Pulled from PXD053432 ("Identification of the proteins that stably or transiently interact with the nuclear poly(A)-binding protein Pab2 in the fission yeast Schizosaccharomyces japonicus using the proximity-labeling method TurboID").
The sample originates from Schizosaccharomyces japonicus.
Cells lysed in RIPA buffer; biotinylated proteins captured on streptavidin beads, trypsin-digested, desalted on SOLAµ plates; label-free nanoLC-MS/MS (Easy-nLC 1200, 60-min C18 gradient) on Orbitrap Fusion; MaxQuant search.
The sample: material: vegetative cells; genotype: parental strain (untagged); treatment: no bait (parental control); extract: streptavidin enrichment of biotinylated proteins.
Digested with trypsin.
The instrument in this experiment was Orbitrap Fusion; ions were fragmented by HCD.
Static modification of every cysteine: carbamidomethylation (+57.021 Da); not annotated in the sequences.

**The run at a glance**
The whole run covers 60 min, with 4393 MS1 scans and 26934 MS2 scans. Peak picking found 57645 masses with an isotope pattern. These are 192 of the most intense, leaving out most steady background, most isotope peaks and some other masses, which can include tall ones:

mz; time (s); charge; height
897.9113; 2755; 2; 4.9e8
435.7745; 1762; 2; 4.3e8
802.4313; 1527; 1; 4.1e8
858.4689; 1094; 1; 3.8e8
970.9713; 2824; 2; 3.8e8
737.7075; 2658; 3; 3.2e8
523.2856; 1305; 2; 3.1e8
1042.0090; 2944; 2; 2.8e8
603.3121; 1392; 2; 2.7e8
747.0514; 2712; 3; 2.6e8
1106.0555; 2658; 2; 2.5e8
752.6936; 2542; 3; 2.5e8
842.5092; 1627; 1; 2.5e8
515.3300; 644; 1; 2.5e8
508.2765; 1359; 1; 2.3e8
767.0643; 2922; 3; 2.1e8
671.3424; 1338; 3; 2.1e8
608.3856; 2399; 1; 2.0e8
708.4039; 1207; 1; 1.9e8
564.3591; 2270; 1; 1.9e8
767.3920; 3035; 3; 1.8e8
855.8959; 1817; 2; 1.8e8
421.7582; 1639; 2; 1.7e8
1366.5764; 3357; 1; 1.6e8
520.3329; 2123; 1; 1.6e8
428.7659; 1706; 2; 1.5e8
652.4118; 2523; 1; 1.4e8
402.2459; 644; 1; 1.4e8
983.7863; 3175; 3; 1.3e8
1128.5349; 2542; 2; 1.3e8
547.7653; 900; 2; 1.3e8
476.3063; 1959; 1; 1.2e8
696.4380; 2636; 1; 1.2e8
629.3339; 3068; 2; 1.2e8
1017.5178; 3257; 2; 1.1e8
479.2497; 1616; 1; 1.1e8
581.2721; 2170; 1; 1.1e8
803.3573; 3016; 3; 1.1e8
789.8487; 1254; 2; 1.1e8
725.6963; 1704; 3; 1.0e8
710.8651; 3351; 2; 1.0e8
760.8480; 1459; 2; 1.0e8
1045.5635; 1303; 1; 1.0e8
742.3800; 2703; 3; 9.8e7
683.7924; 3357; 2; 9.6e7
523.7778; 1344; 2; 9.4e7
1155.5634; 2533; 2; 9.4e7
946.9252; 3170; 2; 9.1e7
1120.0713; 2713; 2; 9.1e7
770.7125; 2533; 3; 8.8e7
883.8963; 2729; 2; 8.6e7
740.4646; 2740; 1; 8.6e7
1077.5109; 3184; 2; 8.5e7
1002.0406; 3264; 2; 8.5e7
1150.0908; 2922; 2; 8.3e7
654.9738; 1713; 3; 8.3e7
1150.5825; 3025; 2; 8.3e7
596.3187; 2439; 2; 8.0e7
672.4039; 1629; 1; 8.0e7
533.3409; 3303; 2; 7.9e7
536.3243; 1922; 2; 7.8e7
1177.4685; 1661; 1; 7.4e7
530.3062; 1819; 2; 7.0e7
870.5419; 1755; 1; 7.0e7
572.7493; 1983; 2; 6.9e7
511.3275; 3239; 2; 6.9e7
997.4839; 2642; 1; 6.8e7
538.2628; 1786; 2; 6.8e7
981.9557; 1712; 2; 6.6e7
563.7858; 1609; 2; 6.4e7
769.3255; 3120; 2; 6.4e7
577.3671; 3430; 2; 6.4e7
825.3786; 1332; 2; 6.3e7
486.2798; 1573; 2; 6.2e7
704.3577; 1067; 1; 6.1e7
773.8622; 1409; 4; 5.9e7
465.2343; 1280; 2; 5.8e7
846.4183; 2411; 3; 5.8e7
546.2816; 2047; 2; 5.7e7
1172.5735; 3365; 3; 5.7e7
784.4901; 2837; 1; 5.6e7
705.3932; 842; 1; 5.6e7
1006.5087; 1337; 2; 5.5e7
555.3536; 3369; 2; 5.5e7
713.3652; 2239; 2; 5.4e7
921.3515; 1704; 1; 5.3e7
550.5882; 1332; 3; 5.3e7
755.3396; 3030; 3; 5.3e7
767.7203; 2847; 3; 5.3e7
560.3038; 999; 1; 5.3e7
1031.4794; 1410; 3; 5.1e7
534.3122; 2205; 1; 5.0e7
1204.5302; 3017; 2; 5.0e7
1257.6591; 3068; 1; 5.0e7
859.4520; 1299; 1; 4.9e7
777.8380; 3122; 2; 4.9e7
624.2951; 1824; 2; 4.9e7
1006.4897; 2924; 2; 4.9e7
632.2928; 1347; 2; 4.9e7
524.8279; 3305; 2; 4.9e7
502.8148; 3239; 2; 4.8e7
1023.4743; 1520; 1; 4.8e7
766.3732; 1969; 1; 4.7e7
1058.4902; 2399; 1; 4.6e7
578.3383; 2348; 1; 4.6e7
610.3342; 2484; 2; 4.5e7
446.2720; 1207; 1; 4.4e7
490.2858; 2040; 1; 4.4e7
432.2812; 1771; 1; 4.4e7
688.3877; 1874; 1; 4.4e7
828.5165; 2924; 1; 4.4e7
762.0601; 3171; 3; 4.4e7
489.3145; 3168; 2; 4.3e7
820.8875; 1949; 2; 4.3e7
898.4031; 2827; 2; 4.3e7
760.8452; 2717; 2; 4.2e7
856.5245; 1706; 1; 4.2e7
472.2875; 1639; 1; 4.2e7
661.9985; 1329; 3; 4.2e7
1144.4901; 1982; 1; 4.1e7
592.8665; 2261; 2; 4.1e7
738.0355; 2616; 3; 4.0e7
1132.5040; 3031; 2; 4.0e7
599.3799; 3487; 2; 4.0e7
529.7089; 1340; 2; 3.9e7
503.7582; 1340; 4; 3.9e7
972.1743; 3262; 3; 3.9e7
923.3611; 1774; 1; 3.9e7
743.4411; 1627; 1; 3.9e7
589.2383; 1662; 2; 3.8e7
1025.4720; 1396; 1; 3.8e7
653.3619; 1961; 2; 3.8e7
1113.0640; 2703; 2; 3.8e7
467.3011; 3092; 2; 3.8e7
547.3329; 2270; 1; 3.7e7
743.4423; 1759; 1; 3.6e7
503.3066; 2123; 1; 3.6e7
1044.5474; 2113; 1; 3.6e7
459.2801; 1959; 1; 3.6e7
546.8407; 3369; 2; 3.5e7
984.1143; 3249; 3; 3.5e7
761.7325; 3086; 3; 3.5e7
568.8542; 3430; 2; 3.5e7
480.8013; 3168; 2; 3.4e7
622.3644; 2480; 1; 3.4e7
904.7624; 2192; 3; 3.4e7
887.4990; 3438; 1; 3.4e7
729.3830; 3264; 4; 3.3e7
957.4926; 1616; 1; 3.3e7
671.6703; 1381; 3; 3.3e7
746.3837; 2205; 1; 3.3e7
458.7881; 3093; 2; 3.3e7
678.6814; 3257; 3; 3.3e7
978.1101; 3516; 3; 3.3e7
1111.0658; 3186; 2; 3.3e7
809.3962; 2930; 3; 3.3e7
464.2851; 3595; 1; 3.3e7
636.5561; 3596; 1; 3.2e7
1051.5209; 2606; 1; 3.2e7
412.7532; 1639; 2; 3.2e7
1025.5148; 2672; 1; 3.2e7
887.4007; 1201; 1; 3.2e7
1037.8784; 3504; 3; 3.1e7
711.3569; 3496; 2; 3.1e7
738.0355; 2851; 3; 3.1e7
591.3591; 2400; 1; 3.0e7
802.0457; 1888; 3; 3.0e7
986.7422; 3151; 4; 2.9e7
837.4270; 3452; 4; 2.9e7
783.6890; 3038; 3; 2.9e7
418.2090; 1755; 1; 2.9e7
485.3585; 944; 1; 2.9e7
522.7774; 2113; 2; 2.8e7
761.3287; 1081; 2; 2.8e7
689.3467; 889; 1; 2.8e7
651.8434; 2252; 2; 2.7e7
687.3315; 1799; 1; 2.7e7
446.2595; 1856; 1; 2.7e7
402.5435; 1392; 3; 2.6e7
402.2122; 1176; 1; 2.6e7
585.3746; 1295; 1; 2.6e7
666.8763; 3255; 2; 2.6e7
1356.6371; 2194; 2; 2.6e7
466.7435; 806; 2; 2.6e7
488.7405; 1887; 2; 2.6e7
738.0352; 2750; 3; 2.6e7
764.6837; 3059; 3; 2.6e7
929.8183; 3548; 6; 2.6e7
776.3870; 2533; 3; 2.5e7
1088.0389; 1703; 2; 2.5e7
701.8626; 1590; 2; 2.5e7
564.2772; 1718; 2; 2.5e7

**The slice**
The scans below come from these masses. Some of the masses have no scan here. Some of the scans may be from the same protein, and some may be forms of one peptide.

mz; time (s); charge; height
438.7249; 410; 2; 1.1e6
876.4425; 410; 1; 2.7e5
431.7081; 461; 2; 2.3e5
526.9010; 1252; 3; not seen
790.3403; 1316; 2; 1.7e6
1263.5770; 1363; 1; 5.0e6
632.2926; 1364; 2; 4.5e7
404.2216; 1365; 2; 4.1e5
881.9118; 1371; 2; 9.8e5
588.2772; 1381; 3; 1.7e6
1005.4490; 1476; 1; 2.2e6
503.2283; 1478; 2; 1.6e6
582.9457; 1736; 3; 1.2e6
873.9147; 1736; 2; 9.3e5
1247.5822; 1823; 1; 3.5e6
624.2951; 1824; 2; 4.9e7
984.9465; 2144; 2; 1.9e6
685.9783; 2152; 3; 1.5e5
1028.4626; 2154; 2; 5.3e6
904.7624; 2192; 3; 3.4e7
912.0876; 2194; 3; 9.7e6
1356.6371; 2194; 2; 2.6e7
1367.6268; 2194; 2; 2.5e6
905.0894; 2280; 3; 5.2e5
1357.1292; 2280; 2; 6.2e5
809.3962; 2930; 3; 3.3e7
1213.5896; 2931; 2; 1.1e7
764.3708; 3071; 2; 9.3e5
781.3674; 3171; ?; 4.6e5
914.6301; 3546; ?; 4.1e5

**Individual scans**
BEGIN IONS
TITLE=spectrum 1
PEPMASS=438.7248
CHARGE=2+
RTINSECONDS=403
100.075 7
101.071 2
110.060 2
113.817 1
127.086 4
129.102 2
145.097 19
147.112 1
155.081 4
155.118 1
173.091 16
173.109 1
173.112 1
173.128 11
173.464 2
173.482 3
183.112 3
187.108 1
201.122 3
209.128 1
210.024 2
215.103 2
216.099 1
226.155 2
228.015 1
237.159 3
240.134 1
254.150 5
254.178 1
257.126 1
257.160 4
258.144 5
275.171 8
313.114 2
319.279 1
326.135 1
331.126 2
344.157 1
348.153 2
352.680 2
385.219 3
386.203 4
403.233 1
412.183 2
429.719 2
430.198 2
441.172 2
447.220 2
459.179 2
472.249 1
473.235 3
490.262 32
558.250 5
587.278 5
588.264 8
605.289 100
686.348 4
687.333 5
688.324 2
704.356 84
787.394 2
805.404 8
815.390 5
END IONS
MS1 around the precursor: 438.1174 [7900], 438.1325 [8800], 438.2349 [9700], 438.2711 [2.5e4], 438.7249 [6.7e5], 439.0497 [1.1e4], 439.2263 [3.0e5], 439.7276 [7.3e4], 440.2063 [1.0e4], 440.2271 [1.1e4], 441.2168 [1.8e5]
Interpretation: ATVDSQQK
Match probability: 99%
From: Reticulon-like protein (rtn1, B6JZ25)
What each peak is:
mz,ion
147.112,y1
275.171,y2
403.233,y3
490.262,y4
605.289,y5
704.356,y6
352.680,y6(2+)
805.404,y7
173.091,b2
129.102,y1-H2O
257.160,y2-H2O
258.144,y2-NH3
385.219,y3-H2O
386.203,y3-NH3
472.249,y4-H2O
473.235,y4-NH3
587.278,y5-H2O
588.264,y5-NH3
686.348,y6-H2O
687.333,y6-NH3
787.394,y7-H2O
155.081,b2-H2O
254.150,b3-H2O
145.097,a2
429.719,prec-H2O(2+)
173.128,int TV-CO
183.112,int TV-H2O
187.108,int VD-CO
201.122,int TV
215.103,int VD
216.099,int SQ
257.126,int QQ
313.114,int DSQ-H2O
331.126,int DSQ
344.157,int SQQ
101.071,immonium Q

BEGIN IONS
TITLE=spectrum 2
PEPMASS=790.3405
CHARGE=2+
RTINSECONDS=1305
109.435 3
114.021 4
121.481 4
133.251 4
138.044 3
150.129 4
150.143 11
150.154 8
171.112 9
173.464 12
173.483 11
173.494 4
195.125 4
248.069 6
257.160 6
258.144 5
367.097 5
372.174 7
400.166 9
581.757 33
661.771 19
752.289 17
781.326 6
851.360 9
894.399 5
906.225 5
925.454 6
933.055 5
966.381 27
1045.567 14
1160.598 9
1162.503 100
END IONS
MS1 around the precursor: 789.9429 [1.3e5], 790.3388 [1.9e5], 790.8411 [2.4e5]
Interpretation: VASCPVN(+0.98)VCQSDDK
Match probability: 90%
From: Reticulon-like protein (rtn1, B6JZ25)
What each peak is:
mz,ion
752.289,y6
851.360,y7
966.381,y8
1162.503,y10
581.757,y10(2+)
661.771,y11(2+)
171.112,b2
258.144,b3
400.166,b4-H2O
781.326,prec-H2O(2+)
248.069,int SC

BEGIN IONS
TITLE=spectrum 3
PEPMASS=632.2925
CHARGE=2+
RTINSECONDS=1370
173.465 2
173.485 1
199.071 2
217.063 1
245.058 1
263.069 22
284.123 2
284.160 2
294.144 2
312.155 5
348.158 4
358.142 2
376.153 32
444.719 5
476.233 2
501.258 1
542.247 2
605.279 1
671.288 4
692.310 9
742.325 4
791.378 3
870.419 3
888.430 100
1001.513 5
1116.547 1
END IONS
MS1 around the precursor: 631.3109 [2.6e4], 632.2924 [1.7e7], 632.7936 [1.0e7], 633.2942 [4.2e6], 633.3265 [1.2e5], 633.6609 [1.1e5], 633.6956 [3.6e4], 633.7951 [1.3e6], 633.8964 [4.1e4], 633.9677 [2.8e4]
Interpretation: M(+15.99)DIPVSEEEAK
Match probability: 99%
From: Reticulon-like protein (rtn1, B6JZ25)
What each peak is:
mz,ion
476.233,y4
605.279,y5
692.310,y6
791.378,y7
888.430,y8
444.719,y8(2+)
1001.513,y9
501.258,y9(2+)
1116.547,y10
263.069,b2
376.153,b3
870.419,y8-H2O
199.071,b2-CH4SO
245.058,b2-H2O
312.155,b3-CH4SO
358.142,b3-H2O
348.158,a3
284.160,int PVS
542.247,int PVSEE
671.288,int PVSEEE

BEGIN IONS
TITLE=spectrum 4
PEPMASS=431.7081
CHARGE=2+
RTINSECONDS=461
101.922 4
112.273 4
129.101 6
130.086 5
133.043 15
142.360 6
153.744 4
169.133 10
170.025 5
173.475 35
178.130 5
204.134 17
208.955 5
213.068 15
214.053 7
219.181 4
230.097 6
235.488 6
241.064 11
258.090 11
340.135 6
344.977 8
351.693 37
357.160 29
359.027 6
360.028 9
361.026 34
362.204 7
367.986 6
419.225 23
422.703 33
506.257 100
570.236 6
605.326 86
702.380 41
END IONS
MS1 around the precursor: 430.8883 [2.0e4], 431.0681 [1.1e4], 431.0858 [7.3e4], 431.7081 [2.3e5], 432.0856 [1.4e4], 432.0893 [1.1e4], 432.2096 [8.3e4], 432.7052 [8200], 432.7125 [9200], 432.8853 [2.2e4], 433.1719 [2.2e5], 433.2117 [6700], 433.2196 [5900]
Interpretation: CPVSGSAGK
Match probability: 99%
From: Reticulon-like protein (rtn1, B6JZ25)
What each peak is:
mz,ion
204.134,y2
362.204,y4
419.225,y5
506.257,y6
605.326,y7
702.380,y8
351.693,y8(2+)
258.090,b2
357.160,b3
129.101,y1-H2O
130.086,y1-NH3
570.236,b6-H2O
133.043,a1
230.097,a2
422.703,prec-H2O(2+)

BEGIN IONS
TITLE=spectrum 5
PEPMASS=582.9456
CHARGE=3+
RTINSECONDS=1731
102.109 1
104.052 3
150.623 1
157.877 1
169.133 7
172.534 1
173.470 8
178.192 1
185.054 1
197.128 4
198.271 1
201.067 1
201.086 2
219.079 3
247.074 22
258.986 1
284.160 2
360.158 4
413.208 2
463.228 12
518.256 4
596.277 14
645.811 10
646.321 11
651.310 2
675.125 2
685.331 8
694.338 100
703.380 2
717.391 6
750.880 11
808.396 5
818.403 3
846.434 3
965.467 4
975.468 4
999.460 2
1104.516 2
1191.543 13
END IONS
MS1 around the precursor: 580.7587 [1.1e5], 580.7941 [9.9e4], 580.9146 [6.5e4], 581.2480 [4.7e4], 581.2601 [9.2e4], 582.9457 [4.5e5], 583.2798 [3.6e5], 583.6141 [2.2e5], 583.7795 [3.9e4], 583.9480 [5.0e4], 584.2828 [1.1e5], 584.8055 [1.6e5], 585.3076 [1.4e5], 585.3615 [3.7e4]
Interpretation: MDIPVSEEEAKENAGK
Match probability: 99%
From: Reticulon-like protein (rtn1, B6JZ25)
What each peak is:
mz,ion
518.256,y5
717.391,y7
846.434,y8
975.468,y9
1104.516,y10
1191.543,y11
596.277,y11(2+)
645.811,y12(2+)
694.338,y13(2+)
463.228,y13(3+)
750.880,y14(2+)
808.396,y15(2+)
247.074,b2
360.158,b3
685.331,y13-H2O(2+)
219.079,a2
169.133,int PV-CO
197.128,int PV
201.086,int EA
284.160,int PVS
104.052,immonium M

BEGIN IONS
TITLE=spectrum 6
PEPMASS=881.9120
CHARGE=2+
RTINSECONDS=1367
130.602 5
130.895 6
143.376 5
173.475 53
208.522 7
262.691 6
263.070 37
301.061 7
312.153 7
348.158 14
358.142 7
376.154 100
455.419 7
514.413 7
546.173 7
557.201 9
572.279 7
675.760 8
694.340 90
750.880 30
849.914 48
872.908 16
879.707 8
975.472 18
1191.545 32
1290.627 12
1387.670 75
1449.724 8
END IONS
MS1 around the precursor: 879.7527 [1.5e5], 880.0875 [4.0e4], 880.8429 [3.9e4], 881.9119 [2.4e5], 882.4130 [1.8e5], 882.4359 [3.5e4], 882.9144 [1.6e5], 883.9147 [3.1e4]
Relative to scan 5, this peptide measures about 15.99 Da heavier. Recurring here: that scan's y9, y11, y13(2+) and y14(2+). Moved by the same mass: scan 5's b2 to 263.070, b3 to 376.154.
Interpretation: M(+15.99)DIPVSEEEAKENAGK
Match probability: 90%
From: Reticulon-like protein (rtn1, B6JZ25)
What each peak is:
mz,ion
975.472,y9
1191.545,y11
1290.627,y12
1387.670,y13
694.340,y13(2+)
750.880,y14(2+)
263.070,b2
376.154,b3
572.279,b5
358.142,b3-H2O
348.158,a3
849.914,prec-CH4SO(2+)
872.908,prec-H2O(2+)

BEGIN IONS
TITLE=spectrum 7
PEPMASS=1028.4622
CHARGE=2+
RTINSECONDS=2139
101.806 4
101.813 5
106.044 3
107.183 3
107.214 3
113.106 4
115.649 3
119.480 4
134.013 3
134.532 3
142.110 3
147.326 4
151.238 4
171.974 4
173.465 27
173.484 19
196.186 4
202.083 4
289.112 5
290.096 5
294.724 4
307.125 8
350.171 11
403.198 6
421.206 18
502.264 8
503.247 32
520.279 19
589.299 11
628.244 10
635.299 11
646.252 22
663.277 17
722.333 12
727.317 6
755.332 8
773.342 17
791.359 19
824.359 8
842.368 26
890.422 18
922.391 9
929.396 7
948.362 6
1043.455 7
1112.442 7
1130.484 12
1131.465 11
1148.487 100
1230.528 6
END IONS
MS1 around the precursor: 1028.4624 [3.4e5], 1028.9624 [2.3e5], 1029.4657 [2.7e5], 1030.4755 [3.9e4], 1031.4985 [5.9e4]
Interpretation: SYVAVDSSVPEGTTCPVSNS
Match probability: 99%
From: Reticulon-like protein (rtn1, B6JZ25)
What each peak is:
mz,ion
307.125,y3
503.247,y5
663.277,y6
922.391,y9
1148.487,y11
350.171,b3
421.206,b4
520.279,b5
635.299,b6
722.333,b7
202.083,y2-H2O
289.112,y3-H2O
290.096,y3-NH3
646.252,y6-NH3
1130.484,y11-H2O
1131.465,y11-NH3
1230.528,y12-NH3
403.198,b4-H2O
502.264,b5-H2O
791.359,b8-H2O
890.422,b9-H2O

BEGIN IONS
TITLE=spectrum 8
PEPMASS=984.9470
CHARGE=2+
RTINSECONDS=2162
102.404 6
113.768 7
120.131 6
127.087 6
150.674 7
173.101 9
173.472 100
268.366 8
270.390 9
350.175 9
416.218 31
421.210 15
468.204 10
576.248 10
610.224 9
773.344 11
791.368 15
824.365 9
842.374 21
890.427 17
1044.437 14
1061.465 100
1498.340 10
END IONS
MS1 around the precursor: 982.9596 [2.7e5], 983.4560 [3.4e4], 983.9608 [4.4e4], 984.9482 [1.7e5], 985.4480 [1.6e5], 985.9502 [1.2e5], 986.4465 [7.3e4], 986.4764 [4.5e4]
Relative to scan 7, the neutral mass is about 87.03 Da lighter. The peaks in common include that scan's b3 and b4. Moved by the same mass: scan 7's y5 to 416.218 (y4 here), y6 to 576.248 (y5 here), y11 to 1061.465 (y10 here).
Interpretation: SYVAVDSSVPEGTTCPVSN
Match probability: 90%
From: Reticulon-like protein (rtn1, B6JZ25)
What each peak is:
mz,ion
416.218,y4
576.248,y5
1061.465,y10
350.175,b3
421.210,b4
1044.437,y10-NH3
791.368,b8-H2O
890.427,b9-H2O

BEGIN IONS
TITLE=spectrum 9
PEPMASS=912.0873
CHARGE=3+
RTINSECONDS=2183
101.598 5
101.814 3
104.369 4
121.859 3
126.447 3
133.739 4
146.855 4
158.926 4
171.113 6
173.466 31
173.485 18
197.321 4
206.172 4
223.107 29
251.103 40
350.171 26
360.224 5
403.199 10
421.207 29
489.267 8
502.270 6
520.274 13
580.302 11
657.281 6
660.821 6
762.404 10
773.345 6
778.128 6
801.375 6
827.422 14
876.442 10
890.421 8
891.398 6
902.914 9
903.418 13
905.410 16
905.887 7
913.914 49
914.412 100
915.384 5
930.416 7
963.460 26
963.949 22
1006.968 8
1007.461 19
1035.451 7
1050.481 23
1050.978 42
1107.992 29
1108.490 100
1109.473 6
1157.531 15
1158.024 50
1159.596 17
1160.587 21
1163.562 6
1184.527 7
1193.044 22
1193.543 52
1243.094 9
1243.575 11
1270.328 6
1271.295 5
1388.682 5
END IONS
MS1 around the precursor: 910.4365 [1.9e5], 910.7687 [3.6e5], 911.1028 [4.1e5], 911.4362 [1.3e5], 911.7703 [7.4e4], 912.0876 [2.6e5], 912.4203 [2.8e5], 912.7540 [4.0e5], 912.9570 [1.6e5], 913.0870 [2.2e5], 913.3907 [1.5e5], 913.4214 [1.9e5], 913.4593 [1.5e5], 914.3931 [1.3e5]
Against scan 7, this peptide measures about 678.33 Da heavier. Shared peaks include that scan's b3, b4 and b5.
Interpretation: SYVAVDSSVPEGTTCPVSNSSVENVK and a sodium ion in place of a proton (+21.982 Da), position not fixed by the fragments
Match probability: 90%
From: Reticulon-like protein (rtn1, B6JZ25)
What each peak is:
mz,ion
360.224,y3
489.267,y4
762.404,y7
876.442,y8
1159.596,y11
580.302,y11(2+)
913.914,y17(2+)
1006.968,y19(2+)
1050.481,y20(2+)
1107.992,y21(2+)
1157.531,y22(2+)
1193.044,y23(2+)
251.103,b2
350.171,b3
421.207,b4
520.274,b5
905.410,y17-NH3(2+)
1184.527,y23-NH3(2+)
403.199,b4-H2O
502.270,b5-H2O
890.421,b9-H2O
223.107,a2
914.412,y17(2+)+i
1050.978,y20(2+)+i
1193.543,y23(2+)+i

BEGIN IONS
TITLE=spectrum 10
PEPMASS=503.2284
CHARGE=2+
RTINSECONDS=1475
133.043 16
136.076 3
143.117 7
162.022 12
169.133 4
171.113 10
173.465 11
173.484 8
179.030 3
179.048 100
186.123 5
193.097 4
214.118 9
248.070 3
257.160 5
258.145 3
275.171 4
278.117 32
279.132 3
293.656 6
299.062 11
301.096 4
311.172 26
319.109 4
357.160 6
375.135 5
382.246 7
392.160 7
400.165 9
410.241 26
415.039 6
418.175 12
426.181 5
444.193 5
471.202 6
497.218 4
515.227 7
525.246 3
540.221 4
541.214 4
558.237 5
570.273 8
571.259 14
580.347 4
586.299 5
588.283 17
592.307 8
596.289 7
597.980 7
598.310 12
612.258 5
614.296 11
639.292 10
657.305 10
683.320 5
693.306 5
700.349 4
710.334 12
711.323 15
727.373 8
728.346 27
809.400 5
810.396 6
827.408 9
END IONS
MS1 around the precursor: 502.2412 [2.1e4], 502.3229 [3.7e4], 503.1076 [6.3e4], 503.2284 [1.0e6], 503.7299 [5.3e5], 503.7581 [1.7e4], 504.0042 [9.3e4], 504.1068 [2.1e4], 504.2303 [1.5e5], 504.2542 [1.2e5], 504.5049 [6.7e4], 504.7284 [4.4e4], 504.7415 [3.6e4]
Compared with scan 2, this peptide measures about 574.22 Da lighter. Shared peaks include scan 2's b2 and b3. Moved by the same mass: that scan's y8 to 392.160 (y3 here), y10 to 588.283 (y5 here).
Interpretation: VASCPVNVC
Match probability: 99%
From: Reticulon-like protein (rtn1, B6JZ25)
What each peak is:
mz,ion
179.048,y1
278.117,y2
392.160,y3
588.283,y5
171.113,b2
258.145,b3
418.175,b4
515.227,b5
614.296,b6
728.346,b7
827.408,b8
375.135,y3-NH3
571.259,y5-NH3
400.165,b4-H2O
497.218,b5-H2O
596.289,b6-H2O
710.334,b7-H2O
809.400,b8-H2O
143.117,a2
586.299,a6
700.349,a7
186.123,int VN-CO
214.118,int VN
248.070,int SC
301.096,int ASC-H2O
311.172,int PVN
319.109,int ASC
357.160,int CPV
410.241,int PVNV
444.193,int SCPV
471.202,int CPVN
133.043,immonium C(cam)

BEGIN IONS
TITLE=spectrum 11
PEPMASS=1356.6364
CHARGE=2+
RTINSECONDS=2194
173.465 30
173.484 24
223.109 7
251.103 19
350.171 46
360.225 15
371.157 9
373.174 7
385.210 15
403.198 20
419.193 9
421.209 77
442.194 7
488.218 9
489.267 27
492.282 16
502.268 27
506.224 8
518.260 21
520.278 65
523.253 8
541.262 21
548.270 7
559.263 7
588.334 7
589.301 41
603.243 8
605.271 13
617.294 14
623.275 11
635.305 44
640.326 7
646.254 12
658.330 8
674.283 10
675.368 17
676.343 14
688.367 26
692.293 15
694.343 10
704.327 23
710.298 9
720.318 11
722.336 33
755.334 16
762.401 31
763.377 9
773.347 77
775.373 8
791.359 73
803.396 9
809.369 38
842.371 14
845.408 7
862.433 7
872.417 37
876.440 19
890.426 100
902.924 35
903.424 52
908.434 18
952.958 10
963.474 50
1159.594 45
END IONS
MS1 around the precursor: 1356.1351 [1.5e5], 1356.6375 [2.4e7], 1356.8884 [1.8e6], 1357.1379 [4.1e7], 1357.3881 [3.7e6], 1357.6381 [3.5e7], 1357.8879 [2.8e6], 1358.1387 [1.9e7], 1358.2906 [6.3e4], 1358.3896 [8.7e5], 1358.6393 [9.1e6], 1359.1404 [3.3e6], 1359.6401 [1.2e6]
Against scan 9, the neutral mass is about 21.98 Da lighter. Recurring here: scan 9's b3, b4, b5, y3, y4, y7, y8 and y11. Moved by the same mass, divided by the ion's charge: that scan's y17(2+) to 902.924.
Interpretation: SYVAVDSSVPEGTTCPVSNSSVENVK
Match probability: 99%
From: Reticulon-like protein (rtn1, B6JZ25)
What each peak is:
mz,ion
360.225,y3
489.267,y4
588.334,y5
675.368,y6
762.401,y7
876.440,y8
963.474,y9
1159.594,y11
902.924,y17(2+)
251.103,b2
350.171,b3
421.209,b4
520.278,b5
635.305,b6
722.336,b7
809.369,b8
908.434,b9
403.198,b4-H2O
502.268,b5-H2O
617.294,b6-H2O
704.327,b7-H2O
791.359,b8-H2O
890.426,b9-H2O
223.109,a2
492.282,a5
694.343,a7
373.174,int AVDS
385.210,int VAVD
646.254,int PEGTTC
903.424,y17(2+)+i

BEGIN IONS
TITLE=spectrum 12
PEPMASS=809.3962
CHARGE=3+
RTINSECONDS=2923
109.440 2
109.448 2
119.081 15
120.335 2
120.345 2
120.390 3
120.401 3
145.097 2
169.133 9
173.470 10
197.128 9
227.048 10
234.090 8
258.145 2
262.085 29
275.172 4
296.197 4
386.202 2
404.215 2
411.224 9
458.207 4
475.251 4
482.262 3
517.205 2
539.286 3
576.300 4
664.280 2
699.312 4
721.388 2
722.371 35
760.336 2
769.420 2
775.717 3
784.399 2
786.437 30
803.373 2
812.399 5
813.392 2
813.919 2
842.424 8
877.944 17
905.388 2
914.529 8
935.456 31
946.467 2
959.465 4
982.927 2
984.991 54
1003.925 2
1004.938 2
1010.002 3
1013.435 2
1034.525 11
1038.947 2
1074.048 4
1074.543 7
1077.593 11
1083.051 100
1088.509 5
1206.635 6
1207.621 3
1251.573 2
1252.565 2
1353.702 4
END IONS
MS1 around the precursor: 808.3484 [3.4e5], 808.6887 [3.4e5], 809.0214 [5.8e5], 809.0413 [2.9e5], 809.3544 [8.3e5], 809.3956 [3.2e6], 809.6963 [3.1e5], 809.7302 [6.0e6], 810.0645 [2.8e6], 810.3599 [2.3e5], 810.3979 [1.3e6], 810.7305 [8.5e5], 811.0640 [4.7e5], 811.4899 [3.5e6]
Interpretation: TCPVVDAGCLFEYKPLTAEQK
Match probability: 99%
From: Reticulon-like protein (rtn1, B6JZ25)
What each peak is:
mz,ion
275.172,y2
404.215,y3
475.251,y4
576.300,y5
786.437,y7
914.529,y8
1077.593,y9
1206.635,y10
1353.702,y11
813.919,y13(2+)
842.424,y14(2+)
877.944,y15(2+)
935.456,y16(2+)
984.991,y17(2+)
1034.525,y18(2+)
1083.051,y19(2+)
722.371,y19(3+)
775.717,y20(3+)
262.085,b2
458.207,b4
258.145,y2-NH3
386.202,y3-H2O
1074.048,y19-H2O(2+)
1074.543,y19-NH3(2+)
234.090,a2
169.133,int PV-CO
197.128,int PV
296.197,int PVV
411.224,int PVVD
482.262,int PVVDA
539.286,int PVVDAG

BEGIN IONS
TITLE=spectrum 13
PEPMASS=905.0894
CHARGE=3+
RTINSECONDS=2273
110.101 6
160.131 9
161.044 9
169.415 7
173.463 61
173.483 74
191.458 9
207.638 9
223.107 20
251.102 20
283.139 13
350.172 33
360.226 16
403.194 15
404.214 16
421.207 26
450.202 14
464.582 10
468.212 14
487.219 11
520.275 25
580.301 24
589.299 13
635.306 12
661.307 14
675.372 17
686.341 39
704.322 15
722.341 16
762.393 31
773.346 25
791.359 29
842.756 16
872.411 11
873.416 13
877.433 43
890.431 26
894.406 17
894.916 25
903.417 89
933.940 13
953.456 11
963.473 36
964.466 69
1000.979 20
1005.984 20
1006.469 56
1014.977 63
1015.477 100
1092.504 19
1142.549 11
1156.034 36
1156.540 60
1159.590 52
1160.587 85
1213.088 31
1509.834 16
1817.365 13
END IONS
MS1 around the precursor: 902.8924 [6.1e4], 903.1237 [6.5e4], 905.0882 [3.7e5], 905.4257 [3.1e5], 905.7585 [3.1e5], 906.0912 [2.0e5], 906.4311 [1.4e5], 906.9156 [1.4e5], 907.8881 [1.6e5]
Relative to scan 11, this peptide measures about 0.99 Da heavier. The peaks in common include that scan's b3, b4, b5, b6, b7, y3, y6 and y7. Shifted by that mass, divided by the ion's charge: scan 11's y8 to 877.433, y9 to 964.466, y11 to 1160.587, y17(2+) to 903.417.
Interpretation: SYVAVDSSVPEGTTCPVSN(+0.98)SSVENVK
Match probability: 98%
From: Reticulon-like protein (rtn1, B6JZ25)
What each peak is:
mz,ion
360.226,y3
675.372,y6
762.393,y7
877.433,y8
964.466,y9
1160.587,y11
903.417,y17(2+)
251.102,b2
350.172,b3
421.207,b4
520.275,b5
635.306,b6
722.341,b7
1142.549,y11-H2O
894.406,y17-H2O(2+)
894.916,y17-NH3(2+)
403.194,b4-H2O
704.322,b7-H2O
791.359,b8-H2O
890.431,b9-H2O
223.107,a2

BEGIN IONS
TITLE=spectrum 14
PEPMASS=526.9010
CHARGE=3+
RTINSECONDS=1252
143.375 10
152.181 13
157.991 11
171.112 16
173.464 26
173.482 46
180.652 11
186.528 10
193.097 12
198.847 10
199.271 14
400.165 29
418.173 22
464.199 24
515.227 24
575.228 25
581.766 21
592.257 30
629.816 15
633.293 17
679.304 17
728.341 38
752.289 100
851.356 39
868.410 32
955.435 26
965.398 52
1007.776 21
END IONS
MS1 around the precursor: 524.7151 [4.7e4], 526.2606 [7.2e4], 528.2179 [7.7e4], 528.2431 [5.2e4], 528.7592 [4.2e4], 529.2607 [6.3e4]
Relative to scan 2, this peptide measures about 0.99 Da lighter. Shared peaks include scan 2's b2, y6 and y7. Moved by the same mass: that scan's y8 to 965.398.
Interpretation: VASCPVNVCQSDDK
Match probability: 99%
From: Reticulon-like protein (rtn1, B6JZ25)
What each peak is:
mz,ion
464.199,y4
592.257,y5
752.289,y6
851.356,y7
965.398,y8
171.112,b2
418.173,b4
515.227,b5
728.341,b7
575.228,y5-NH3
400.165,b4-H2O

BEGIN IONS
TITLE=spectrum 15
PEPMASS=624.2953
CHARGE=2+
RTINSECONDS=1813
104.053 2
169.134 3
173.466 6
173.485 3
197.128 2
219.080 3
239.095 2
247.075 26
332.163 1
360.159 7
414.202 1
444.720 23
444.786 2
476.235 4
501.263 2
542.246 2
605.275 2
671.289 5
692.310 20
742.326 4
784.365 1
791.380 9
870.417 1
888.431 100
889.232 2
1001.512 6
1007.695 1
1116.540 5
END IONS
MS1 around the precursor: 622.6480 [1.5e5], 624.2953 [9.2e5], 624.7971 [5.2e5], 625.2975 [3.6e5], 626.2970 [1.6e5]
Against scan 3, this peptide measures about 15.99 Da lighter. Recurring here: that scan's y5, y6, y7, y8, y8(2+), y9, y9(2+) and y10. Moved by the same mass: scan 3's b2 to 247.075, b3 to 360.159.
Interpretation: MDIPVSEEEAK
Match probability: 99%
From: Reticulon-like protein (rtn1, B6JZ25)
What each peak is:
mz,ion
476.235,y4
605.275,y5
692.310,y6
791.380,y7
888.431,y8
444.720,y8(2+)
1001.512,y9
501.263,y9(2+)
1116.540,y10
247.075,b2
360.159,b3
870.417,y8-H2O
219.080,a2
332.163,a3
169.134,int PV-CO
197.128,int PV
542.246,int PVSEE
671.289,int PVSEEE
104.053,immonium M

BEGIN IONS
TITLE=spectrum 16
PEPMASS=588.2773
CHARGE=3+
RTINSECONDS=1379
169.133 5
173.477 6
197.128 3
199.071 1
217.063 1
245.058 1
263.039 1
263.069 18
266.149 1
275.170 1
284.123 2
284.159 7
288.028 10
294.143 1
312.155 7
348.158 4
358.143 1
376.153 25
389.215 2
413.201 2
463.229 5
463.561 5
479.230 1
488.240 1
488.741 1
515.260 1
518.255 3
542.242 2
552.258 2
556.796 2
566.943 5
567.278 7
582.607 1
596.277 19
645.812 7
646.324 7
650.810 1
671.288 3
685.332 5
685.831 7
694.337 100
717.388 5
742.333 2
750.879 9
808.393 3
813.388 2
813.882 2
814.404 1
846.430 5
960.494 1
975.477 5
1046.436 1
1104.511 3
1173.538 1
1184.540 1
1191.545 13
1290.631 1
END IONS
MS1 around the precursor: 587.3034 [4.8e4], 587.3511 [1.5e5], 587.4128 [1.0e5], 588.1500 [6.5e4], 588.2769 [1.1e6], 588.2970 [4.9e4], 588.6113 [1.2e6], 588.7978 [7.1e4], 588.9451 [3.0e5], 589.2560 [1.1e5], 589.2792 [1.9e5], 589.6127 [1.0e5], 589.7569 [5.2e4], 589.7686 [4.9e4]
Same neutral mass as scan 6, at another charge and at about the same time. Recurring here: scan 6's b2, b3, y9, y11, y13(2+) and y14(2+).
Interpretation: M(+15.99)DIPVSEEEAKENAGK
Match probability: 99%
From: Reticulon-like protein (rtn1, B6JZ25)
What each peak is:
mz,ion
275.170,y3
389.215,y4
518.255,y5
717.388,y7
846.430,y8
975.477,y9
488.240,y9(2+)
1104.511,y10
1191.545,y11
596.277,y11(2+)
645.812,y12(2+)
694.337,y13(2+)
463.229,y13(3+)
750.879,y14(2+)
808.393,y15(2+)
263.069,b2
376.153,b3
1046.436,b9
479.230,y9-H2O(2+)
1173.538,y11-H2O
685.332,y13-H2O(2+)
199.071,b2-CH4SO
245.058,b2-H2O
312.155,b3-CH4SO
358.143,b3-H2O
348.158,a3
566.943,prec-CH4SO(3+)
169.133,int PV-CO
197.128,int PV
266.149,int PVS-H2O
284.159,int PVS
413.201,int PVSE
542.242,int PVSEE
671.288,int PVSEEE
463.561,y13(3+)+i
488.741,y9(2+)+i
567.278,prec-CH4SO(3+)+i
685.831,y13-H2O(2+)+i

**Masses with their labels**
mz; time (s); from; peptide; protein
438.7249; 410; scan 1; ATVDSQQK; rtn1
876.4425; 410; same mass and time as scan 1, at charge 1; ATVDSQQK; rtn1
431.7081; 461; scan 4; CPVSGSAGK; rtn1
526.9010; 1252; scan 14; VASCPVNVCQSDDK; rtn1
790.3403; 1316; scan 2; VASCPVN(+0.98)VCQSDDK; rtn1
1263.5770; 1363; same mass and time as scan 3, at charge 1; M(+15.99)DIPVSEEEAK; rtn1
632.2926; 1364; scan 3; M(+15.99)DIPVSEEEAK; rtn1
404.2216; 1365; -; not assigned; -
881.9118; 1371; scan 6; M(+15.99)DIPVSEEEAKENAGK; rtn1
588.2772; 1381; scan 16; M(+15.99)DIPVSEEEAKENAGK; rtn1
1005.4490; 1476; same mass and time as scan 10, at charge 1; VASCPVNVC; rtn1
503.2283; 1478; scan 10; VASCPVNVC; rtn1
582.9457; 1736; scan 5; MDIPVSEEEAKENAGK; rtn1
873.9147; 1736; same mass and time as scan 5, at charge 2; MDIPVSEEEAKENAGK; rtn1
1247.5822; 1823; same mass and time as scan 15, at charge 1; MDIPVSEEEAK; rtn1
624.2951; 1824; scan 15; MDIPVSEEEAK; rtn1
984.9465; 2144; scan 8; SYVAVDSSVPEGTTCPVSN; rtn1
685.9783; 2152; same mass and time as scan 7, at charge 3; SYVAVDSSVPEGTTCPVSNS; rtn1
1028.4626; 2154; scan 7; SYVAVDSSVPEGTTCPVSNS; rtn1
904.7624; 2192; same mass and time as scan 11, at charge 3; SYVAVDSSVPEGTTCPVSNSSVENVK; rtn1
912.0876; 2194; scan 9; SYVAVDSSVPEGTTCPVSNSSVENVK with a sodium ion in place of a proton (+21.982 Da); the site is not settled; rtn1
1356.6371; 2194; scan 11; SYVAVDSSVPEGTTCPVSNSSVENVK; rtn1
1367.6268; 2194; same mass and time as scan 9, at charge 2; SYVAVDSSVPEGTTCPVSNSSVENVK, carrying a sodium ion in place of a proton (+21.982 Da) at an undetermined site; rtn1
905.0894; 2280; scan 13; SYVAVDSSVPEGTTCPVSN(+0.98)SSVENVK; rtn1
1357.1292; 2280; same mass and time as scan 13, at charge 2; SYVAVDSSVPEGTTCPVSN(+0.98)SSVENVK; rtn1
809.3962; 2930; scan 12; TCPVVDAGCLFEYKPLTAEQK; rtn1
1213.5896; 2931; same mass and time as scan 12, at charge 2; TCPVVDAGCLFEYKPLTAEQK; rtn1
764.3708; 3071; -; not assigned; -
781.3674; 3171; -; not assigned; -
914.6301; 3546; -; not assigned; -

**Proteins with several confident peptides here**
- Scans 1, 2, 3, 4, 5, 6, 7, 8, 9, 10, 11, 12, 13, 14, 15 and 16: 10 peptides of Reticulon-like protein (rtn1, B6JZ25). These scans cover residues 109-143, 157-172 and 179-221 of its 425 residues.